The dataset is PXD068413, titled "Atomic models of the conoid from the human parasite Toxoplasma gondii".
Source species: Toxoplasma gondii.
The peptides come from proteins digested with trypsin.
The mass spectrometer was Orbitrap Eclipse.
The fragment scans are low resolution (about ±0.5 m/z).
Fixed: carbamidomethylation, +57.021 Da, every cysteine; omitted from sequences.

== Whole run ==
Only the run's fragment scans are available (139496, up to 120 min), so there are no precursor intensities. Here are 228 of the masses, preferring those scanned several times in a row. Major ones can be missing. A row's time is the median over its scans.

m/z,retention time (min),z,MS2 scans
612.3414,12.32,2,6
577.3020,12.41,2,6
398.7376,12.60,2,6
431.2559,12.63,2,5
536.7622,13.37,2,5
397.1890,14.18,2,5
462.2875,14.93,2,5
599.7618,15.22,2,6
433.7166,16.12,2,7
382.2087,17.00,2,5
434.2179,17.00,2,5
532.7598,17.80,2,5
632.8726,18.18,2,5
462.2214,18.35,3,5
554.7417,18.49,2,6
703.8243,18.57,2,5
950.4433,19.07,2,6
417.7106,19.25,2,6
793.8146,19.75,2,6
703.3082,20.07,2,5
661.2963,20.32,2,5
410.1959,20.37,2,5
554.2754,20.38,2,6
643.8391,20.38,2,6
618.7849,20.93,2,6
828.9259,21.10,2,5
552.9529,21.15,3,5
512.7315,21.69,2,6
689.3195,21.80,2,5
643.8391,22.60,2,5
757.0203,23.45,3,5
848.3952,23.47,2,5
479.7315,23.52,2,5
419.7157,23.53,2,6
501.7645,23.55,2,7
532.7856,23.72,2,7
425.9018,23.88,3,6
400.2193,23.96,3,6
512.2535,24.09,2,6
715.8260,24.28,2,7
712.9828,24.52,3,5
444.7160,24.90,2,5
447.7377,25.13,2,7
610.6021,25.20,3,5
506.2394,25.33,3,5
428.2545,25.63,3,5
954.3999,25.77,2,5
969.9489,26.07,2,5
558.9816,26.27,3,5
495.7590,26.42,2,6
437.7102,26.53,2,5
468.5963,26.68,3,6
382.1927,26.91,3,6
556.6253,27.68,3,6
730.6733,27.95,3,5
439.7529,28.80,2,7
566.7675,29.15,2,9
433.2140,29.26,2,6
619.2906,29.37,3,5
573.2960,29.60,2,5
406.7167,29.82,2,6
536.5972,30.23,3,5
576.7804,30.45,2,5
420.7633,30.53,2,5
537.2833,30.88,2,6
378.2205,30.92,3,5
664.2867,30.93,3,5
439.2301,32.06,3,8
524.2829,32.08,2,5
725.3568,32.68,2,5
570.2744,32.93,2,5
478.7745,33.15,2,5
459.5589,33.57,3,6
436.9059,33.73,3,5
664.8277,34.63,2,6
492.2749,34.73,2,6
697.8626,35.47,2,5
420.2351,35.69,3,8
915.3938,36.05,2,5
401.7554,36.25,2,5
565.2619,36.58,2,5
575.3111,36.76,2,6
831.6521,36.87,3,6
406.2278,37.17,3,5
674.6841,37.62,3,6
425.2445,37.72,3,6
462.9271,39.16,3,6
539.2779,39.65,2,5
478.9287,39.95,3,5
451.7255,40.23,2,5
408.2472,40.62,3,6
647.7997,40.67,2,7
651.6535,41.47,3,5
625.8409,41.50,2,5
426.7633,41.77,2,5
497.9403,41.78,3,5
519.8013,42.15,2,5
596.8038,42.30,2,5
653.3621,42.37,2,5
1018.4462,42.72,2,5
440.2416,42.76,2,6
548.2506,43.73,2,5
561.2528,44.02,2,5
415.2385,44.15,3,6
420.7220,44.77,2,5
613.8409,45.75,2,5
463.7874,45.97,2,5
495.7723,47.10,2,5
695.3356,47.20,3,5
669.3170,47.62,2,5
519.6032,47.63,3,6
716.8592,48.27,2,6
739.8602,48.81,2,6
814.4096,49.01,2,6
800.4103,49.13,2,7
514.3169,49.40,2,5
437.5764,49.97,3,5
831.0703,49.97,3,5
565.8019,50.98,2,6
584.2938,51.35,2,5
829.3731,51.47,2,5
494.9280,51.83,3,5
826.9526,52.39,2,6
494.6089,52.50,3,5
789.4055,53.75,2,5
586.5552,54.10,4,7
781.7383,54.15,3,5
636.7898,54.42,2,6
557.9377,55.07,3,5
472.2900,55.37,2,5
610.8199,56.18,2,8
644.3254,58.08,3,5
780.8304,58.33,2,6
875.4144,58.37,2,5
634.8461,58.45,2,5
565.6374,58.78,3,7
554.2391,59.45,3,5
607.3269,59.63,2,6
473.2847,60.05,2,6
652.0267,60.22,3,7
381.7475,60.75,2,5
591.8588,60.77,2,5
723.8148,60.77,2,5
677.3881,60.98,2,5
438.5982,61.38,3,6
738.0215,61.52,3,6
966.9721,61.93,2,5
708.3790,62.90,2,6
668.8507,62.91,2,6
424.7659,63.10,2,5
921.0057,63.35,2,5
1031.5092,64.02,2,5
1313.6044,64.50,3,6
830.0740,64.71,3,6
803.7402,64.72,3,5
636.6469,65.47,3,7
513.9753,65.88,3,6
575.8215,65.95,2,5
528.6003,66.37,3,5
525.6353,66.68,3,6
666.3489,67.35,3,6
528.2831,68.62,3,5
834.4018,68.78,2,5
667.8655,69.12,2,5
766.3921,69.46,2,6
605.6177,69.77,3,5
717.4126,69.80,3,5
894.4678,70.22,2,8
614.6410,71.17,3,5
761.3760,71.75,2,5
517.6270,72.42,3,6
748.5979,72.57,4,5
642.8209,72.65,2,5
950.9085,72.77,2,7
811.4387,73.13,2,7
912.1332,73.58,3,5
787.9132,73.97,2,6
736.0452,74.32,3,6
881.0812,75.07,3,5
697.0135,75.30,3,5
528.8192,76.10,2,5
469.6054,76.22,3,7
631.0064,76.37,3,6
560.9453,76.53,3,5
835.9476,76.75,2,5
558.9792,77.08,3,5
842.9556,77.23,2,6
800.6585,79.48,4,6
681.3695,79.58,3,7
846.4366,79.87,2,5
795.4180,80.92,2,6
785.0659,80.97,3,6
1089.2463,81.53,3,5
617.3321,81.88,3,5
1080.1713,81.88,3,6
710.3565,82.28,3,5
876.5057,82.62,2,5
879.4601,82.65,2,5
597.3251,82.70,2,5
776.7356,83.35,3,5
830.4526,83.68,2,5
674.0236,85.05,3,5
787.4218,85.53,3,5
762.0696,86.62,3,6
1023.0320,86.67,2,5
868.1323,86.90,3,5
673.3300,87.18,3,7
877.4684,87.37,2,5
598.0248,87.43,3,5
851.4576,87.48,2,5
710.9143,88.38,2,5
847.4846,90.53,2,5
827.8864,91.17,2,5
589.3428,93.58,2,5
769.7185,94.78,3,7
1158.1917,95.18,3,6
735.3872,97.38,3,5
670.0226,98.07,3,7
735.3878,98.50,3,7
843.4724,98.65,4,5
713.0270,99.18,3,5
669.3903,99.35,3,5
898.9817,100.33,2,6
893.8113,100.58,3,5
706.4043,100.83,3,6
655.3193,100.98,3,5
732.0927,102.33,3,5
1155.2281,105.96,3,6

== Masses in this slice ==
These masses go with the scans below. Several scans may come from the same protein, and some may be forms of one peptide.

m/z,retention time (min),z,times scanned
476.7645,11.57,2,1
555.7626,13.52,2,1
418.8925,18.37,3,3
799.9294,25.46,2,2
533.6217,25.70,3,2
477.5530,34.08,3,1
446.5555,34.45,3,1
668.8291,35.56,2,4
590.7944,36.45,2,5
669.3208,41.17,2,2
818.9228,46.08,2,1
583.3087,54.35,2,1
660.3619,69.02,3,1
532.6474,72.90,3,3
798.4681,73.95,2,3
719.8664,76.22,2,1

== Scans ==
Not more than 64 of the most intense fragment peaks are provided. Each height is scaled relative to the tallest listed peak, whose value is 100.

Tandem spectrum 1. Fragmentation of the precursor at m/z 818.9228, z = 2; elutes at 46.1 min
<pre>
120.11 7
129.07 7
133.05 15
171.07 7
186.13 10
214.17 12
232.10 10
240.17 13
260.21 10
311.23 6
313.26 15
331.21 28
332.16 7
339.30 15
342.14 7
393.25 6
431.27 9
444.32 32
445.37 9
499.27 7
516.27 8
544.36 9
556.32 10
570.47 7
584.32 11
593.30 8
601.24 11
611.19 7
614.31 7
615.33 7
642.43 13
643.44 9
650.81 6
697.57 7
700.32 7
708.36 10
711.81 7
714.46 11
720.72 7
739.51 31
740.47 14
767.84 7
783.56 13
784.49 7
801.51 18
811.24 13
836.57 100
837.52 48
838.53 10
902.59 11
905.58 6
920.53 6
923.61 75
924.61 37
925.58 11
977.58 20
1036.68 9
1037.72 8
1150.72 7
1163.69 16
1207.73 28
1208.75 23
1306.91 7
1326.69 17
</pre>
Peptide matches:
- VACVGNISPPPTPEAK [99%]
Peak annotations:
ion	m/z
y(4)	444.32
y(6) +PT	642.43
y(7) +P	739.51
y(8) +P	836.57
y(9) +S	923.61
y(10) +I	1036.68
y(11) +N	1150.72
y(12) +G	1207.73
y(13) +V	1306.91
b(2) +VA	171.07
b(3) +C	331.21
b(6) +VGN	601.24
b(7) +I	714.46
b(8) +S	801.51
y(9)-H2O	905.58
b(3)-H2O	313.26
b(6)-NH3	584.32
b(7)-NH3	697.57
b(8)-H2O	783.56
b(10)-H2O	977.58
y(4) M+1	445.37
y(7) M+1	740.47
y(8) M+1	837.52
y(9) M+1	924.61
y(12) M+1	1208.75

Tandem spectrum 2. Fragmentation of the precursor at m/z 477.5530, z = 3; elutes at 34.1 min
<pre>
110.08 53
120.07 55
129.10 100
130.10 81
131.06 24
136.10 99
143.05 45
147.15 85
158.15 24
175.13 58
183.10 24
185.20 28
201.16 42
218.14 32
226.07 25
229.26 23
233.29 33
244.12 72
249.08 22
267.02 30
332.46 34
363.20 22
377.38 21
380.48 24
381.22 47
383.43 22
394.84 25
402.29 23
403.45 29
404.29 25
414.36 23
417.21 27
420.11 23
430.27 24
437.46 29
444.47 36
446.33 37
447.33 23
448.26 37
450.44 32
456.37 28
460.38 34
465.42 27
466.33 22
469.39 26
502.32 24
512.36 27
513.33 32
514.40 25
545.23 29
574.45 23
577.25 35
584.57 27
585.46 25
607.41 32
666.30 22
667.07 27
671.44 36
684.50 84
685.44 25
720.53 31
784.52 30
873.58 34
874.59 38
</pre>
Peptide matches: no reliable match

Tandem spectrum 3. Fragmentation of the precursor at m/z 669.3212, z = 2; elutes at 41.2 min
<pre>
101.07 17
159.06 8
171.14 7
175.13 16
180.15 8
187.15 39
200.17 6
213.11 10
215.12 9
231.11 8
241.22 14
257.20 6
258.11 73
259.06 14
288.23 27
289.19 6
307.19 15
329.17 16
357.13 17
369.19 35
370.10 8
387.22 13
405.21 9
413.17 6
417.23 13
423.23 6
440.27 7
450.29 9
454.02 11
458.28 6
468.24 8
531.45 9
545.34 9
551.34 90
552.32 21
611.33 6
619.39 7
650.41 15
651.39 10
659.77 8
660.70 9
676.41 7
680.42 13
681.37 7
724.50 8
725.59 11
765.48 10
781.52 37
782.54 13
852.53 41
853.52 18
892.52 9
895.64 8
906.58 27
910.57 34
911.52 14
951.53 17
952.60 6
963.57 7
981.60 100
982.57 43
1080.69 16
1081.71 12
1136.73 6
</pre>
Peptide matches:
- N[+0.9840]AAVAETETFAGR [95%]
Peak annotations:
ion	m/z
y(1) +R	175.13
y(4) +FAG	450.29
y(5) +T	551.34
y(6) +E	680.42
y(7) +T	781.52
y(8) +E	910.57
y(9) +A	981.60
y(10) +V	1080.69
b(2) +N[+0.9840]A	187.15
b(3) +A	258.11
b(4) +V	357.13
y(2)-NH3	215.12
y(8)-H2O	892.52
y(9)-H2O	963.57
b(3)-NH3	241.22
a(2)	159.06
a(4)	329.17
precursor-H2O++	660.70
y(5) M+1	552.32
y(6) M+1	681.37
y(7) M+1	782.54
y(8) M+1	911.52
y(9) M+1	982.57
y(10) M+1	1081.71

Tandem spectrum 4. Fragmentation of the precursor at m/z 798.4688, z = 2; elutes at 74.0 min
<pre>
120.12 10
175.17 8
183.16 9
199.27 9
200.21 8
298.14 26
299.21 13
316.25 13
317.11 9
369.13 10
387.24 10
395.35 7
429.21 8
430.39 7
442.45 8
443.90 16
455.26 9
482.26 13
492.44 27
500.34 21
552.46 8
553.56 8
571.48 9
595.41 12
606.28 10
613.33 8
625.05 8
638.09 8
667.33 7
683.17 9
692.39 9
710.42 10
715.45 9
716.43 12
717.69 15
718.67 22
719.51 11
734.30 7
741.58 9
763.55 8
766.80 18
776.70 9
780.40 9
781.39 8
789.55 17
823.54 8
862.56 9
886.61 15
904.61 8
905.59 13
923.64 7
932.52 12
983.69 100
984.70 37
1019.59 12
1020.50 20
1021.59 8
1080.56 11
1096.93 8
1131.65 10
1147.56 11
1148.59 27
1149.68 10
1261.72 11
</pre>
Peptide matches:
- LEGSLLPPPHIPGIR [99%]
Peak annotations:
ion	m/z
y(1) +R	175.17
y(4) +PGI	442.45
y(6) +HI	692.39
y(7)++ +P	395.35
y(8) +P	886.61
y(8)++	443.90
y(9) +P	983.69
y(9)++	492.44
y(10) +L	1096.93
b(4)	387.24
b(5) +L	500.34
b(6) +L	613.33
b(7) +P	710.42
b(9) +PP	904.61
b(4)-H2O	369.13
b(5)-H2O	482.26
b(6)-H2O	595.41
y(9) M+1	984.70

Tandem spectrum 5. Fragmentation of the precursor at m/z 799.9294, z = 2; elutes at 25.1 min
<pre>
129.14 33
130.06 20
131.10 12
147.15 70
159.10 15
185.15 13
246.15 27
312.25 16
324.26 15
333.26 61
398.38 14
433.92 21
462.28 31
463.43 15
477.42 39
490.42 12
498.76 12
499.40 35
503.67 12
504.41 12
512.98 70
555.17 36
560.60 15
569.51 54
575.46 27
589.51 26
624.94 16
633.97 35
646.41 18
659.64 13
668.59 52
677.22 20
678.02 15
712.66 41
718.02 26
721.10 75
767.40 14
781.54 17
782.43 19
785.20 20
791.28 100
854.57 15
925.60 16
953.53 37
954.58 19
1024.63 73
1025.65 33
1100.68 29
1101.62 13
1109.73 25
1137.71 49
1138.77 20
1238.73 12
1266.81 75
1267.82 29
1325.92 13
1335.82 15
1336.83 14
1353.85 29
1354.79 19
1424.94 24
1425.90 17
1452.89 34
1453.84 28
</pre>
Peptide matches:
- SAPSRPSGNVALESVK [99%]
Peak annotations:
ion	m/z
y(1) +K	147.15
y(2) +V	246.15
y(3) +S	333.26
y(4) +E	462.28
y(5) +L	575.46
y(6) +A	646.41
y(11)	1100.68
y(14)++ +PSR	721.10
b(2) +SA	159.10
b(5) +PSR	499.40
b(9)	854.57
b(10) +V	953.53
b(10)++	477.42
b(11) +A	1024.63
b(11)++	512.98
b(12) +L	1137.71
b(12)++	569.51
b(13) +E	1266.81
b(13)++	633.97
b(14) +S	1353.85
b(15) +V	1452.89
y(1)-H2O	129.14
b(14)-H2O	1335.82
a(10)	925.60
a(12)	1109.73
y(12)-H2O or a(13)	1238.73
precursor-H2O++	791.28
b(10) M+1	954.58
b(11) M+1	1025.65
y(11) M+1	1101.62
b(12) M+1	1138.77
b(13) M+1	1267.82
b(14)-H2O M+1	1336.83
b(14) M+1	1354.79
b(15) M+1	1453.84

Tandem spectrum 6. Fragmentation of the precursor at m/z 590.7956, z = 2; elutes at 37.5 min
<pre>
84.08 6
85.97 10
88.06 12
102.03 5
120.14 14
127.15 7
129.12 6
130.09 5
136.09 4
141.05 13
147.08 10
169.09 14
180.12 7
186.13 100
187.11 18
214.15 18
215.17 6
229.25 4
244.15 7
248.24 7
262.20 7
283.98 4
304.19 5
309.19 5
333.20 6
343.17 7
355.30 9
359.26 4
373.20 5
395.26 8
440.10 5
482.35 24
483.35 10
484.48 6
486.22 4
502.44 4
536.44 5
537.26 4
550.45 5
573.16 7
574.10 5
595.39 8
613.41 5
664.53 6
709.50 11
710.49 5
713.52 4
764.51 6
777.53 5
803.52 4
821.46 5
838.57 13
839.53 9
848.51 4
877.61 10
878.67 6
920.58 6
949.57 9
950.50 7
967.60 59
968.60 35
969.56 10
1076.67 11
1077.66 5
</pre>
Peptide matches:
- NVEENISFTK [99%]
Peak annotations:
ion	m/z
y(1) +K	147.08
y(2) +T	248.24
y(3) +F	395.26
y(4) +S	482.35
y(5) +I	595.39
y(6) +N	709.50
y(6)++	355.30
y(7) +E	838.57
y(8) +E	967.60
b(2) +NV	214.15
b(3) +E	343.17
y(1)-H2O	129.12
y(7)-NH3	821.46
y(8)-H2O	949.57
a(2)	186.13
imm. L/I	85.97
imm. F	120.14
y(4) M+1	483.35
y(6) M+1	710.49
y(8) M+1	968.60

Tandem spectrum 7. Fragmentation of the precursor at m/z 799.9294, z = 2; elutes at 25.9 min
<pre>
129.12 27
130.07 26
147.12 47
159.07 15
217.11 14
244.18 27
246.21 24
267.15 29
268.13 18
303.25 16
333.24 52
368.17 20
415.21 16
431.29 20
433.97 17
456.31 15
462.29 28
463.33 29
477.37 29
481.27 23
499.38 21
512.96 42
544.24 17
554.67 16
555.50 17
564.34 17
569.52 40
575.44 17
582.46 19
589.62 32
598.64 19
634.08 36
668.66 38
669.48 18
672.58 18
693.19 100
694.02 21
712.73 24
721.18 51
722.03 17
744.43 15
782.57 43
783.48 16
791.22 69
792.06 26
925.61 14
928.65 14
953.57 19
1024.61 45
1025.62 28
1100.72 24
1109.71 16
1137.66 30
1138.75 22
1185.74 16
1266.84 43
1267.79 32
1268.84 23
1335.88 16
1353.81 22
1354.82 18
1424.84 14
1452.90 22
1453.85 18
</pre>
Same precursor as scan 5. Shared peaks include that scan's b(15), y(1), y(2), y(3), y(4), y(5), y(11) and y(14)++.
Peptide matches:
- SAPSRPSGNVALESVK [99%]
Peak annotations:
ion	m/z
y(1) +K	147.12
y(2) +V	246.21
y(3) +S	333.24
y(4) +E	462.29
y(5) +L	575.44
y(11)	1100.72
y(13)++ +SR	672.58
y(14)++ +P	721.18
b(2) +SA	159.07
b(5) +PSR	499.38
b(10)	953.57
b(10)++	477.37
b(11) +A	1024.61
b(11)++	512.96
b(12) +L	1137.66
b(12)++	569.52
b(13) +E	1266.84
b(13)++	634.08
b(14) +S	1353.81
b(15) +V	1452.90
y(1)-H2O	129.12
b(5)-H2O	481.27
a(15)	1424.84
precursor-H2O++	791.22
b(11) M+1	1025.62
b(12) M+1	1138.75
b(13) M+1	1267.79
b(14) M+1	1354.82
b(15) M+1	1453.85

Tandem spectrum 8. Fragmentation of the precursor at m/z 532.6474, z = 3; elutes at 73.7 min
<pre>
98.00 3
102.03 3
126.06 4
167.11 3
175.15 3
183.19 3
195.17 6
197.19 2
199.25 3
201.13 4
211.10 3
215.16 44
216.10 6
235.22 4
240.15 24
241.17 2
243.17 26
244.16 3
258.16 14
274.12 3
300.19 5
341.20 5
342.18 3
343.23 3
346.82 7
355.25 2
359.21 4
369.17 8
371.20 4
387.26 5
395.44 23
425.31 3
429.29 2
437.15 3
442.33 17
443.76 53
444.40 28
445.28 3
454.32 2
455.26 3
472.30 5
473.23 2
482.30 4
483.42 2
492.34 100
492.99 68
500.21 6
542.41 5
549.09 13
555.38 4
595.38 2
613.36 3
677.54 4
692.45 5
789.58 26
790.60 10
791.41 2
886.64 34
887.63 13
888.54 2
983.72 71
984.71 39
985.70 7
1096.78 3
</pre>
The same neutral mass as scan 4, at another charge and at about the same time. Recurring here: that scan's b(6), y(1), y(4), y(8), y(8)++, y(9), y(9)++ and y(10).
Peptide matches:
- LEGSLLPPPHIPGIR [99%]
Peak annotations:
ion	m/z
y(1) +R	175.15
y(4) +PGI	442.33
y(5) +I	555.38
y(7) +PH	789.58
y(8) +P	886.64
y(8)++	443.76
y(9) +P	983.72
y(9)++	492.34
y(10) +L	1096.78
y(10)++	549.09
y(13)++ +GSL	677.54
b(2) +LE	243.17
b(3) +G	300.19
b(4) +S	387.26
b(5) +L	500.21
b(6) +L	613.36
y(4)-NH3	425.31
b(4)-H2O	369.17
b(5)-H2O	482.30
b(6)-H2O	595.38
a(2)	215.16
y(7)++ or b(8)-H2O++	395.44
y(7) M+1	790.60
y(8) M+1	887.63
y(9) M+1	984.71

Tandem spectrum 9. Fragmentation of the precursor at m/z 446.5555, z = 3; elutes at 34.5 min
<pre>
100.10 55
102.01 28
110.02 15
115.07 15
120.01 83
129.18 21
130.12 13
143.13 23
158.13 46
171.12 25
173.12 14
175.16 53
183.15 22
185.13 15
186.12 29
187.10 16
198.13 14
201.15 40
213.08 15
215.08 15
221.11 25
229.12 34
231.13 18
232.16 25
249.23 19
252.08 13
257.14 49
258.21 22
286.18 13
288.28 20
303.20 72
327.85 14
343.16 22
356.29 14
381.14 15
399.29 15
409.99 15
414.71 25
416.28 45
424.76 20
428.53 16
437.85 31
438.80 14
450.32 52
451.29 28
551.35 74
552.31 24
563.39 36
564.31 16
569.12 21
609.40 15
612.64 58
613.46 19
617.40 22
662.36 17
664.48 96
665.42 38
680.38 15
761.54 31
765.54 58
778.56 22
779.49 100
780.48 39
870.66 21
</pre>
Peptide matches:
- NAAVAETETFAGR isolated at M+1 [99%]
Peak annotations:
ion	m/z
y(1) +R	175.16
y(2) +G	232.16
y(3) +A	303.20
y(4) +F	450.32
y(5) +T	551.35
y(6) +E	680.38
b(2) +NA	186.12
b(3) +A	257.14
b(4) +V	356.29
y(3)-NH3	286.18
y(6)-H2O	662.36
a(2)	158.13
a(3)	229.12
a(5)	399.29
imm. F	120.01
y(5) M+1	552.31

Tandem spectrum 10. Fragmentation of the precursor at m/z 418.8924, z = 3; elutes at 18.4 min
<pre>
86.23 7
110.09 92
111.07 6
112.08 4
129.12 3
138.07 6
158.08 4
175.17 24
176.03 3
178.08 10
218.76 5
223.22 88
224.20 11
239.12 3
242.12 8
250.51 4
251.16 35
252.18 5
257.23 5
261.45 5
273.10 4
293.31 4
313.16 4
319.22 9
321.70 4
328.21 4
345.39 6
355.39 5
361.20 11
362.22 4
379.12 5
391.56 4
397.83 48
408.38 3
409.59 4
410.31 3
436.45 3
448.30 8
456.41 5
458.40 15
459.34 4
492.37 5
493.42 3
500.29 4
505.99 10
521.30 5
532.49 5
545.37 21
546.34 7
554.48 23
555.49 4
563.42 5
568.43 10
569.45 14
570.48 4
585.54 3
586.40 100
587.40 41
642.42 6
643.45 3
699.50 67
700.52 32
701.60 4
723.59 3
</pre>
Peptide matches:
- M[+15.9949]PVRLPPEGSR [90%]
Peak annotations:
ion	m/z
y(1) +R	175.17
y(3) +GS	319.22
y(4) +E	448.30
y(5) +P	545.37
y(6) +P	642.42
y(6)++	321.70
y(8)++ +RL	456.41
y(9)++ +V	505.99
y(10)++ +P	554.48
b(4)	500.29
imm. L/I	86.23
y(5) M+1	546.34
y(6) M+1	643.45

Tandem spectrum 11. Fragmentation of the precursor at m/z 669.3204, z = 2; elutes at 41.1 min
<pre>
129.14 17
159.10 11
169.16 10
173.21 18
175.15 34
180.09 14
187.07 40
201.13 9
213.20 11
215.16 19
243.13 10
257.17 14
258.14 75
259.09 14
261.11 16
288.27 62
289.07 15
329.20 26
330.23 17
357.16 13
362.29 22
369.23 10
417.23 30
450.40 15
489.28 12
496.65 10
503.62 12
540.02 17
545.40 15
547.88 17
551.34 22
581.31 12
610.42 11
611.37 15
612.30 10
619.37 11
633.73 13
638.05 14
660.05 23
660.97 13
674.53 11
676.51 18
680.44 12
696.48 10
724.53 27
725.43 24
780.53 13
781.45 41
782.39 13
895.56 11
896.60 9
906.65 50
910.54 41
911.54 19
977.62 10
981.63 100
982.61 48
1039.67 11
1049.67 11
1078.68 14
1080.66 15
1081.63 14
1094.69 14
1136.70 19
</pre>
The same precursor as scan 3 and at about the same time. Recurring here: scan 3's y(1), y(4), y(5), y(6), y(7), y(8), y(9) and y(10).
Peptide matches:
- N[+0.9840]AAVAETETFAGR [95%]
Peak annotations:
ion	m/z
y(1) +R	175.15
y(4) +FAG	450.40
y(5) +T	551.34
y(6) +E	680.44
y(7) +T	781.45
y(8) +E	910.54
y(9) +A	981.63
y(10) +V	1080.66
b(2) +N[+0.9840]A	187.07
b(3) +A	258.14
b(4) +V	357.16
y(2)-NH3	215.16
b(2)-H2O	169.16
a(2)	159.10
a(4)	329.20
y(7) M+1	782.39
y(8) M+1	911.54
y(9) M+1	982.61

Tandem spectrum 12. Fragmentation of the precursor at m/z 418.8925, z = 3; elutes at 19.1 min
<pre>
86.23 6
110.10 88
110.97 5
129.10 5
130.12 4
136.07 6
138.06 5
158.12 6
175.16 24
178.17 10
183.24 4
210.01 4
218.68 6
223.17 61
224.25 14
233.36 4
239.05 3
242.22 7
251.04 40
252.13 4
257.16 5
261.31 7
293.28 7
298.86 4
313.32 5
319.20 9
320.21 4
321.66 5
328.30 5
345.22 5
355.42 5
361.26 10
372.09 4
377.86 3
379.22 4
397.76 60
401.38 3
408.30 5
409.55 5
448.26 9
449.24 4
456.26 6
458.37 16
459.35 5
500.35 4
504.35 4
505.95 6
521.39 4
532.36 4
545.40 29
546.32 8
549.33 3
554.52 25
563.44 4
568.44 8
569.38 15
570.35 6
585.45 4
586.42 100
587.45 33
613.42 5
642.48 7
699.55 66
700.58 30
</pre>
Same precursor as scan 10. Recurring here: that scan's b(4), y(1), y(3), y(4), y(6)++, y(8)++, y(9)++ and y(10)++.
Peptide matches:
- M[+15.9949]PVRLPPEGSR [99%]
Peak annotations:
ion	m/z
y(1) +R	175.16
y(3) +GS	319.20
y(4) +E	448.26
y(6)++ +PP	321.66
y(8)++ +RL	456.26
y(9)++ +V	505.95
y(10)++ +P	554.52
b(4)	500.35
b(4)++	251.04
b(5) +L	613.42
y(1)-NH3	158.12
y(5) or y(10)-H2O++	545.40
imm. L/I	86.23

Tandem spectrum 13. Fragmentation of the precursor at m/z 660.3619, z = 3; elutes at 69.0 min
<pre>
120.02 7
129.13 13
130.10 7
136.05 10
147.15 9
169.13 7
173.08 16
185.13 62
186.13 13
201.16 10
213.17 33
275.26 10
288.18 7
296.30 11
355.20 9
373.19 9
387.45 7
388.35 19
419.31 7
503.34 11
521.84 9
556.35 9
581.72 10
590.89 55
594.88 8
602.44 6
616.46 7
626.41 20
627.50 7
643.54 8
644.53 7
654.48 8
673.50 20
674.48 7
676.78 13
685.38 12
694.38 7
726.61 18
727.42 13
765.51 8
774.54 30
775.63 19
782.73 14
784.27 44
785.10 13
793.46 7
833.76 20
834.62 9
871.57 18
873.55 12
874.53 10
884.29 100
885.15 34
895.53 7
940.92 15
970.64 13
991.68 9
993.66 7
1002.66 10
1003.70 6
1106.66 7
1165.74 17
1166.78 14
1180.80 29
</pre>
Peptide matches:
- VITVDTGKYEVTGIDLGAK [99%]
Peak annotations:
ion	m/z
y(1) +K	147.15
y(3) +GA	275.26
y(4) +L	388.35
y(5) +D	503.34
y(6) +I	616.46
y(7) +G	673.50
y(8) +T	774.54
y(9) +V	873.55
y(10) +E	1002.66
y(11) +Y	1165.74
y(14)++ +TGK	726.61
y(15)++ +D	784.27
y(16)++ +V	833.76
y(16)+++	556.35
y(17)++ +T	884.29
y(18)++ +I	940.92
b(2) +VI	213.17
b(10)	1106.66
y(2)-NH3	201.16
b(3)-H2O	296.30
a(2)	185.13
y(1)-H2O or y(3)-H2O++	129.13
imm. Y	136.05
y(7) M+1	674.48
y(8) M+1	775.63
y(10) M+1	1003.70
y(11) M+1	1166.78

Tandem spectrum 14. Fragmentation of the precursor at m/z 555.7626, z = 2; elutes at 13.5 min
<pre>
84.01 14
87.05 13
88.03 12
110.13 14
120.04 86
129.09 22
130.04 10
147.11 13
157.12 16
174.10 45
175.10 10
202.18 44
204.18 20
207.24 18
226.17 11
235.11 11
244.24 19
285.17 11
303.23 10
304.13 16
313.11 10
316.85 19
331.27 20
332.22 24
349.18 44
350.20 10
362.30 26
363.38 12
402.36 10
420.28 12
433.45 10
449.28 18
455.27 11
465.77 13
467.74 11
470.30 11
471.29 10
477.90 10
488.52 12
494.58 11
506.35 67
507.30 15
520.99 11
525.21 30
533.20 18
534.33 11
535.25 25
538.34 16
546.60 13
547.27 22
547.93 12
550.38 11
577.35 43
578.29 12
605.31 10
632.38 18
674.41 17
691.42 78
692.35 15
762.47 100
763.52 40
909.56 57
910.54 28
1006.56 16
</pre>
Peptide matches:
- NSFANAGSSAGK [98%]
Peak annotations:
ion	m/z
y(1) +K	147.11
y(2) +G	204.18
y(4) +SA	362.30
y(5) +S	449.28
y(6) +G	506.35
y(7) +A	577.35
y(8) +N	691.42
y(9) +A	762.47
y(10) +F	909.56
y(10)++	455.27
b(2) +NS	202.18
b(3) +F	349.18
b(4) +A	420.28
b(5) +N	534.33
b(6) +A	605.31
y(8)-NH3	674.41
b(3)-H2O	331.27
b(3)-NH3	332.22
a(1)	87.05
a(2)	174.10
imm. F	120.04
b(3) M+1	350.20
y(6) M+1	507.30
y(7) M+1	578.29
y(8) M+1	692.35
y(9) M+1	763.52
y(10) M+1	910.54

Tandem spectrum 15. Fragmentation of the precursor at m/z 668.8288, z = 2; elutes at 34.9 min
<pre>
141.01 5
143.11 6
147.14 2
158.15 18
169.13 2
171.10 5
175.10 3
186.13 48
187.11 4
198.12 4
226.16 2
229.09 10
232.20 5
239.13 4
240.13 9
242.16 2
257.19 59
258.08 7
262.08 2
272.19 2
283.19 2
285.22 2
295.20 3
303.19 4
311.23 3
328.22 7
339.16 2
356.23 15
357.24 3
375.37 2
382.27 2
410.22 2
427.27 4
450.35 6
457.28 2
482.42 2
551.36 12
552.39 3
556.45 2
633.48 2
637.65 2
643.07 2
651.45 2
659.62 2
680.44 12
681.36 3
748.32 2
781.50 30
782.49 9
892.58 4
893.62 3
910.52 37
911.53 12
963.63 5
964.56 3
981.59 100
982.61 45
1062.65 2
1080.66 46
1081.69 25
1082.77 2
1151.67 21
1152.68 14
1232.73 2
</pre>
Relative to scan 11, the neutral mass is about 0.98 Da lighter. Shared peaks include scan 11's y(1), y(4), y(5), y(6), y(7), y(8), y(9) and y(10).
Peptide matches:
- NAAVAETETFAGR [99%]
Peak annotations:
ion	m/z
y(1) +R	175.10
y(2) +G	232.20
y(3) +A	303.19
y(4) +F	450.35
y(5) +T	551.36
y(6) +E	680.44
y(7) +T	781.50
y(8) +E	910.52
y(9) +A	981.59
y(10) +V	1080.66
y(11) +A	1151.67
b(2) +NA	186.13
b(3) +A	257.19
b(4) +V	356.23
b(5) +A	427.27
b(6) +E	556.45
y(3)-H2O	285.22
y(8)-H2O	892.58
y(9)-H2O	963.63
y(10)-H2O	1062.65
b(2)-NH3	169.13
b(3)-H2O	239.13
b(3)-NH3	240.13
b(4)-NH3	339.16
b(5)-NH3	410.22
a(3)	229.09
a(4)	328.22
a(2) or y(1)-NH3	158.15
b(4) M+1	357.24
y(5) M+1	552.39
y(6) M+1	681.36
y(7) M+1	782.49
y(8)-H2O M+1	893.62
y(8) M+1	911.53
y(9) M+1	982.61
y(10) M+1	1081.69
y(11) M+1	1152.68

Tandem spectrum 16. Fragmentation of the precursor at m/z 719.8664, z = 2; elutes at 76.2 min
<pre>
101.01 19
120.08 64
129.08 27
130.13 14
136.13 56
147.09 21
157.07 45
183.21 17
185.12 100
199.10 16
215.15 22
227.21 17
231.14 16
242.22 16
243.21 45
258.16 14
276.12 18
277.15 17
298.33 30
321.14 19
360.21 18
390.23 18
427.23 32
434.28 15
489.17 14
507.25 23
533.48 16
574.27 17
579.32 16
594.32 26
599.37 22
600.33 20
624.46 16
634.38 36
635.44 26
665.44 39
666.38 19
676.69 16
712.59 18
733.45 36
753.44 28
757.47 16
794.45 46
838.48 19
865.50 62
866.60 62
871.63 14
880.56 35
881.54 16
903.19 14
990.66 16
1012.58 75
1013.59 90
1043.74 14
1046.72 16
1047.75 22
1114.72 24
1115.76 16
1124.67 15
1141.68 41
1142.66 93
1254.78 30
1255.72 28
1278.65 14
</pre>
Peptide matches:
- ALLEFAEACISSK [99%]
Peak annotations:
ion	m/z
y(1) +K	147.09
y(3) +SS	321.14
y(4) +I	434.28
y(5) +C	594.32
y(6) +A	665.44
y(7) +E	794.45
y(8) +A	865.50
y(9) +F	1012.58
y(10) +E	1141.68
y(11) +L	1254.78
b(2) +AL	185.12
b(3) +L	298.33
b(4) +E	427.23
b(5) +F	574.27
imm. F	120.08
y(6) M+1	666.38
y(11) M+1	1255.72

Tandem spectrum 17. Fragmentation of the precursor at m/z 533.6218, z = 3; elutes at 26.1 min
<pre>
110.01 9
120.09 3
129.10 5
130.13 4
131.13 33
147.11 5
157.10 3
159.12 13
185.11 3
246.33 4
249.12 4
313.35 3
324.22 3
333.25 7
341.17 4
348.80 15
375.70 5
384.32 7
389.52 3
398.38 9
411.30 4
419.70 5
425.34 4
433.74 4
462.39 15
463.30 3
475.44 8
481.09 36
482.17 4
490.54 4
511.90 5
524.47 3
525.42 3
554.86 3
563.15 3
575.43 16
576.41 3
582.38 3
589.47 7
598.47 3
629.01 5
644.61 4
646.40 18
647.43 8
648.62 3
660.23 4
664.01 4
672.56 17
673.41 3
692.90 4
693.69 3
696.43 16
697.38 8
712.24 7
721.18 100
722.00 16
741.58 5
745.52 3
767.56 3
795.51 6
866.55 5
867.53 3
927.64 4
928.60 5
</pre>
Same neutral mass as scan 5, in a different charge state. Shared peaks include that scan's b(2), y(1), y(2), y(3), y(4), y(5), y(6) and y(14)++.
Peptide matches:
- SAPSRPSGNVALESVK [99%]
Peak annotations:
ion	m/z
y(1) +K	147.11
y(2) +V	246.33
y(3) +S	333.25
y(4) +E	462.39
y(5) +L	575.43
y(6) +A	646.40
y(7) +V	745.52
y(12)++	629.01
y(13)++ +S	672.56
y(14)++ +P	721.18
y(14)+++	481.09
b(2) +SA	159.12
a(2)	131.13
y(4) M+1	463.30
y(5) M+1	576.41
y(6) M+1	647.43

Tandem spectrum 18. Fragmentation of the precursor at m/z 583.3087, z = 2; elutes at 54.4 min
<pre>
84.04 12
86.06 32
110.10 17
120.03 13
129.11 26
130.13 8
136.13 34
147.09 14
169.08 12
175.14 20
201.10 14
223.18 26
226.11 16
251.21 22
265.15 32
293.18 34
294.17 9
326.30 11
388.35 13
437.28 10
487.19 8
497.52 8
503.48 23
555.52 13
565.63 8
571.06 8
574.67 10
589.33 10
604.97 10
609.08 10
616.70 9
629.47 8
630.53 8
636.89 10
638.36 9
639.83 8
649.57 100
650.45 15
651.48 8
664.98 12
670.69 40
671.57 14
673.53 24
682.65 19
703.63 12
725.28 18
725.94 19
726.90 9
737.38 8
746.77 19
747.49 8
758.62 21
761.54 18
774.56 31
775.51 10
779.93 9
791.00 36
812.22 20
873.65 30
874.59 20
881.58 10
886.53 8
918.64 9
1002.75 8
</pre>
Against scan 13, this peptide measures about 813.46 Da lighter. Recurring here: that scan's y(1), y(4), y(5), y(7), y(8), y(9) and y(10). Moved by the same mass: that scan's b(10) to 293.18 (b(2) here).
Peptide matches:
- YEVTGIDLGAK [99%]
Peak annotations:
ion	m/z
y(1) +K	147.09
y(4) +LGA	388.35
y(5) +D	503.48
y(7) +GI	673.53
y(8) +T	774.56
y(9) +V	873.65
y(10) +E	1002.75
b(2) +YE	293.18
a(2)	265.15
precursor-H2O++	574.67
imm. L/I	86.06
y(8) M+1	775.51
y(9) M+1	874.59

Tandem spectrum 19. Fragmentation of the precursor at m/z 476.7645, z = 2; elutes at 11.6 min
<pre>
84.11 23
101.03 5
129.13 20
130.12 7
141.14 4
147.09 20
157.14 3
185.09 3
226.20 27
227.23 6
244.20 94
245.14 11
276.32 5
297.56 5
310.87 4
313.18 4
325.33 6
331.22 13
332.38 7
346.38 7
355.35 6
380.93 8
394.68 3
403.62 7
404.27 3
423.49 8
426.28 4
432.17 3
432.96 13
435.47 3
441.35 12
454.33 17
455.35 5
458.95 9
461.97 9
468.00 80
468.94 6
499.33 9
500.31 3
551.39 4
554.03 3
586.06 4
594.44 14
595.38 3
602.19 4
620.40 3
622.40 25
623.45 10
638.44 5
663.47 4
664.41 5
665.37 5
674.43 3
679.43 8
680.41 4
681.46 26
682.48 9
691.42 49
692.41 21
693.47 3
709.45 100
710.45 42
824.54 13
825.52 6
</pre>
Peptide matches:
- APREPASPK [99%]
Peak annotations:
ion	m/z
y(1) +K	147.09
y(2) +P	244.20
y(3) +S	331.22
y(5) +PA	499.33
y(8)++ +PRE	441.35
b(3) +APR	325.33
b(4) +E	454.33
b(5) +P	551.39
b(6) +A	622.40
b(7) +S	709.45
y(1)-H2O	129.13
y(2)-H2O	226.20
y(3)-H2O	313.18
b(7)-H2O	691.42
a(2)	141.14
a(4)	426.28
precursor-H2O++	468.00
b(4) M+1	455.35
y(5) M+1	500.31
b(6) M+1	623.45
b(7) M+1	710.45

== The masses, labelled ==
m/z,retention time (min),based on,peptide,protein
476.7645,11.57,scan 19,APREPASPK,Transmembrane protein (A0A125YZP0)
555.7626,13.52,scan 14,NSFANAGSSAGK,Transmembrane protein (S8G616)
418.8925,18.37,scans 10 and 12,M[+15.9949]PVRLPPEGSR,Transmembrane protein (A0A125YZP0)
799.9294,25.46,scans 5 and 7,SAPSRPSGNVALESVK,Transmembrane protein (A0A125YZP0)
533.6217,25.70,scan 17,SAPSRPSGNVALESVK,Transmembrane protein (A0A125YZP0)
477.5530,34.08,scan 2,unknown,-
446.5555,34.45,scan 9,NAAVAETETFAGR isolated at M+1,Transmembrane protein (A0A125YZP0)
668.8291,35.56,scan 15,NAAVAETETFAGR,Transmembrane protein (A0A125YZP0)
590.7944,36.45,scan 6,NVEENISFTK,Transmembrane protein (S8G616)
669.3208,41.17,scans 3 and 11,N[+0.9840]AAVAETETFAGR,Transmembrane protein (A0A125YZP0)
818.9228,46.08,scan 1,VACVGNISPPPTPEAK,Transmembrane protein (S8G616)
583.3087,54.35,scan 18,YEVTGIDLGAK,Transmembrane protein (S8G616)
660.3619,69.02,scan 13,VITVDTGKYEVTGIDLGAK,Transmembrane protein (S8G616)
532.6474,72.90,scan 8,LEGSLLPPPHIPGIR,Transmembrane protein (A0A125YZP0)
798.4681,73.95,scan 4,LEGSLLPPPHIPGIR,Transmembrane protein (A0A125YZP0)
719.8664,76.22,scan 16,ALLEFAEACISSK,Transmembrane protein (S8G616)

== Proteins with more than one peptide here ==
- Scans 1, 6, 13, 14, 16 and 18: 6 peptides of Transmembrane protein (TGME49_226580, S8G616). These scans cover residues 217-226, 269-287, 294-309, 333-345 and 363-374 of its 380 residues.
- Scans 3, 4, 5, 7, 8, 9, 10, 11, 12, 15, 17 and 19: 5 peptides of Transmembrane protein (TGME49_207170, A0A125YZP0). These scans cover residues 28-56, 66-80, 82-90 and 98-108 of its 141 residues.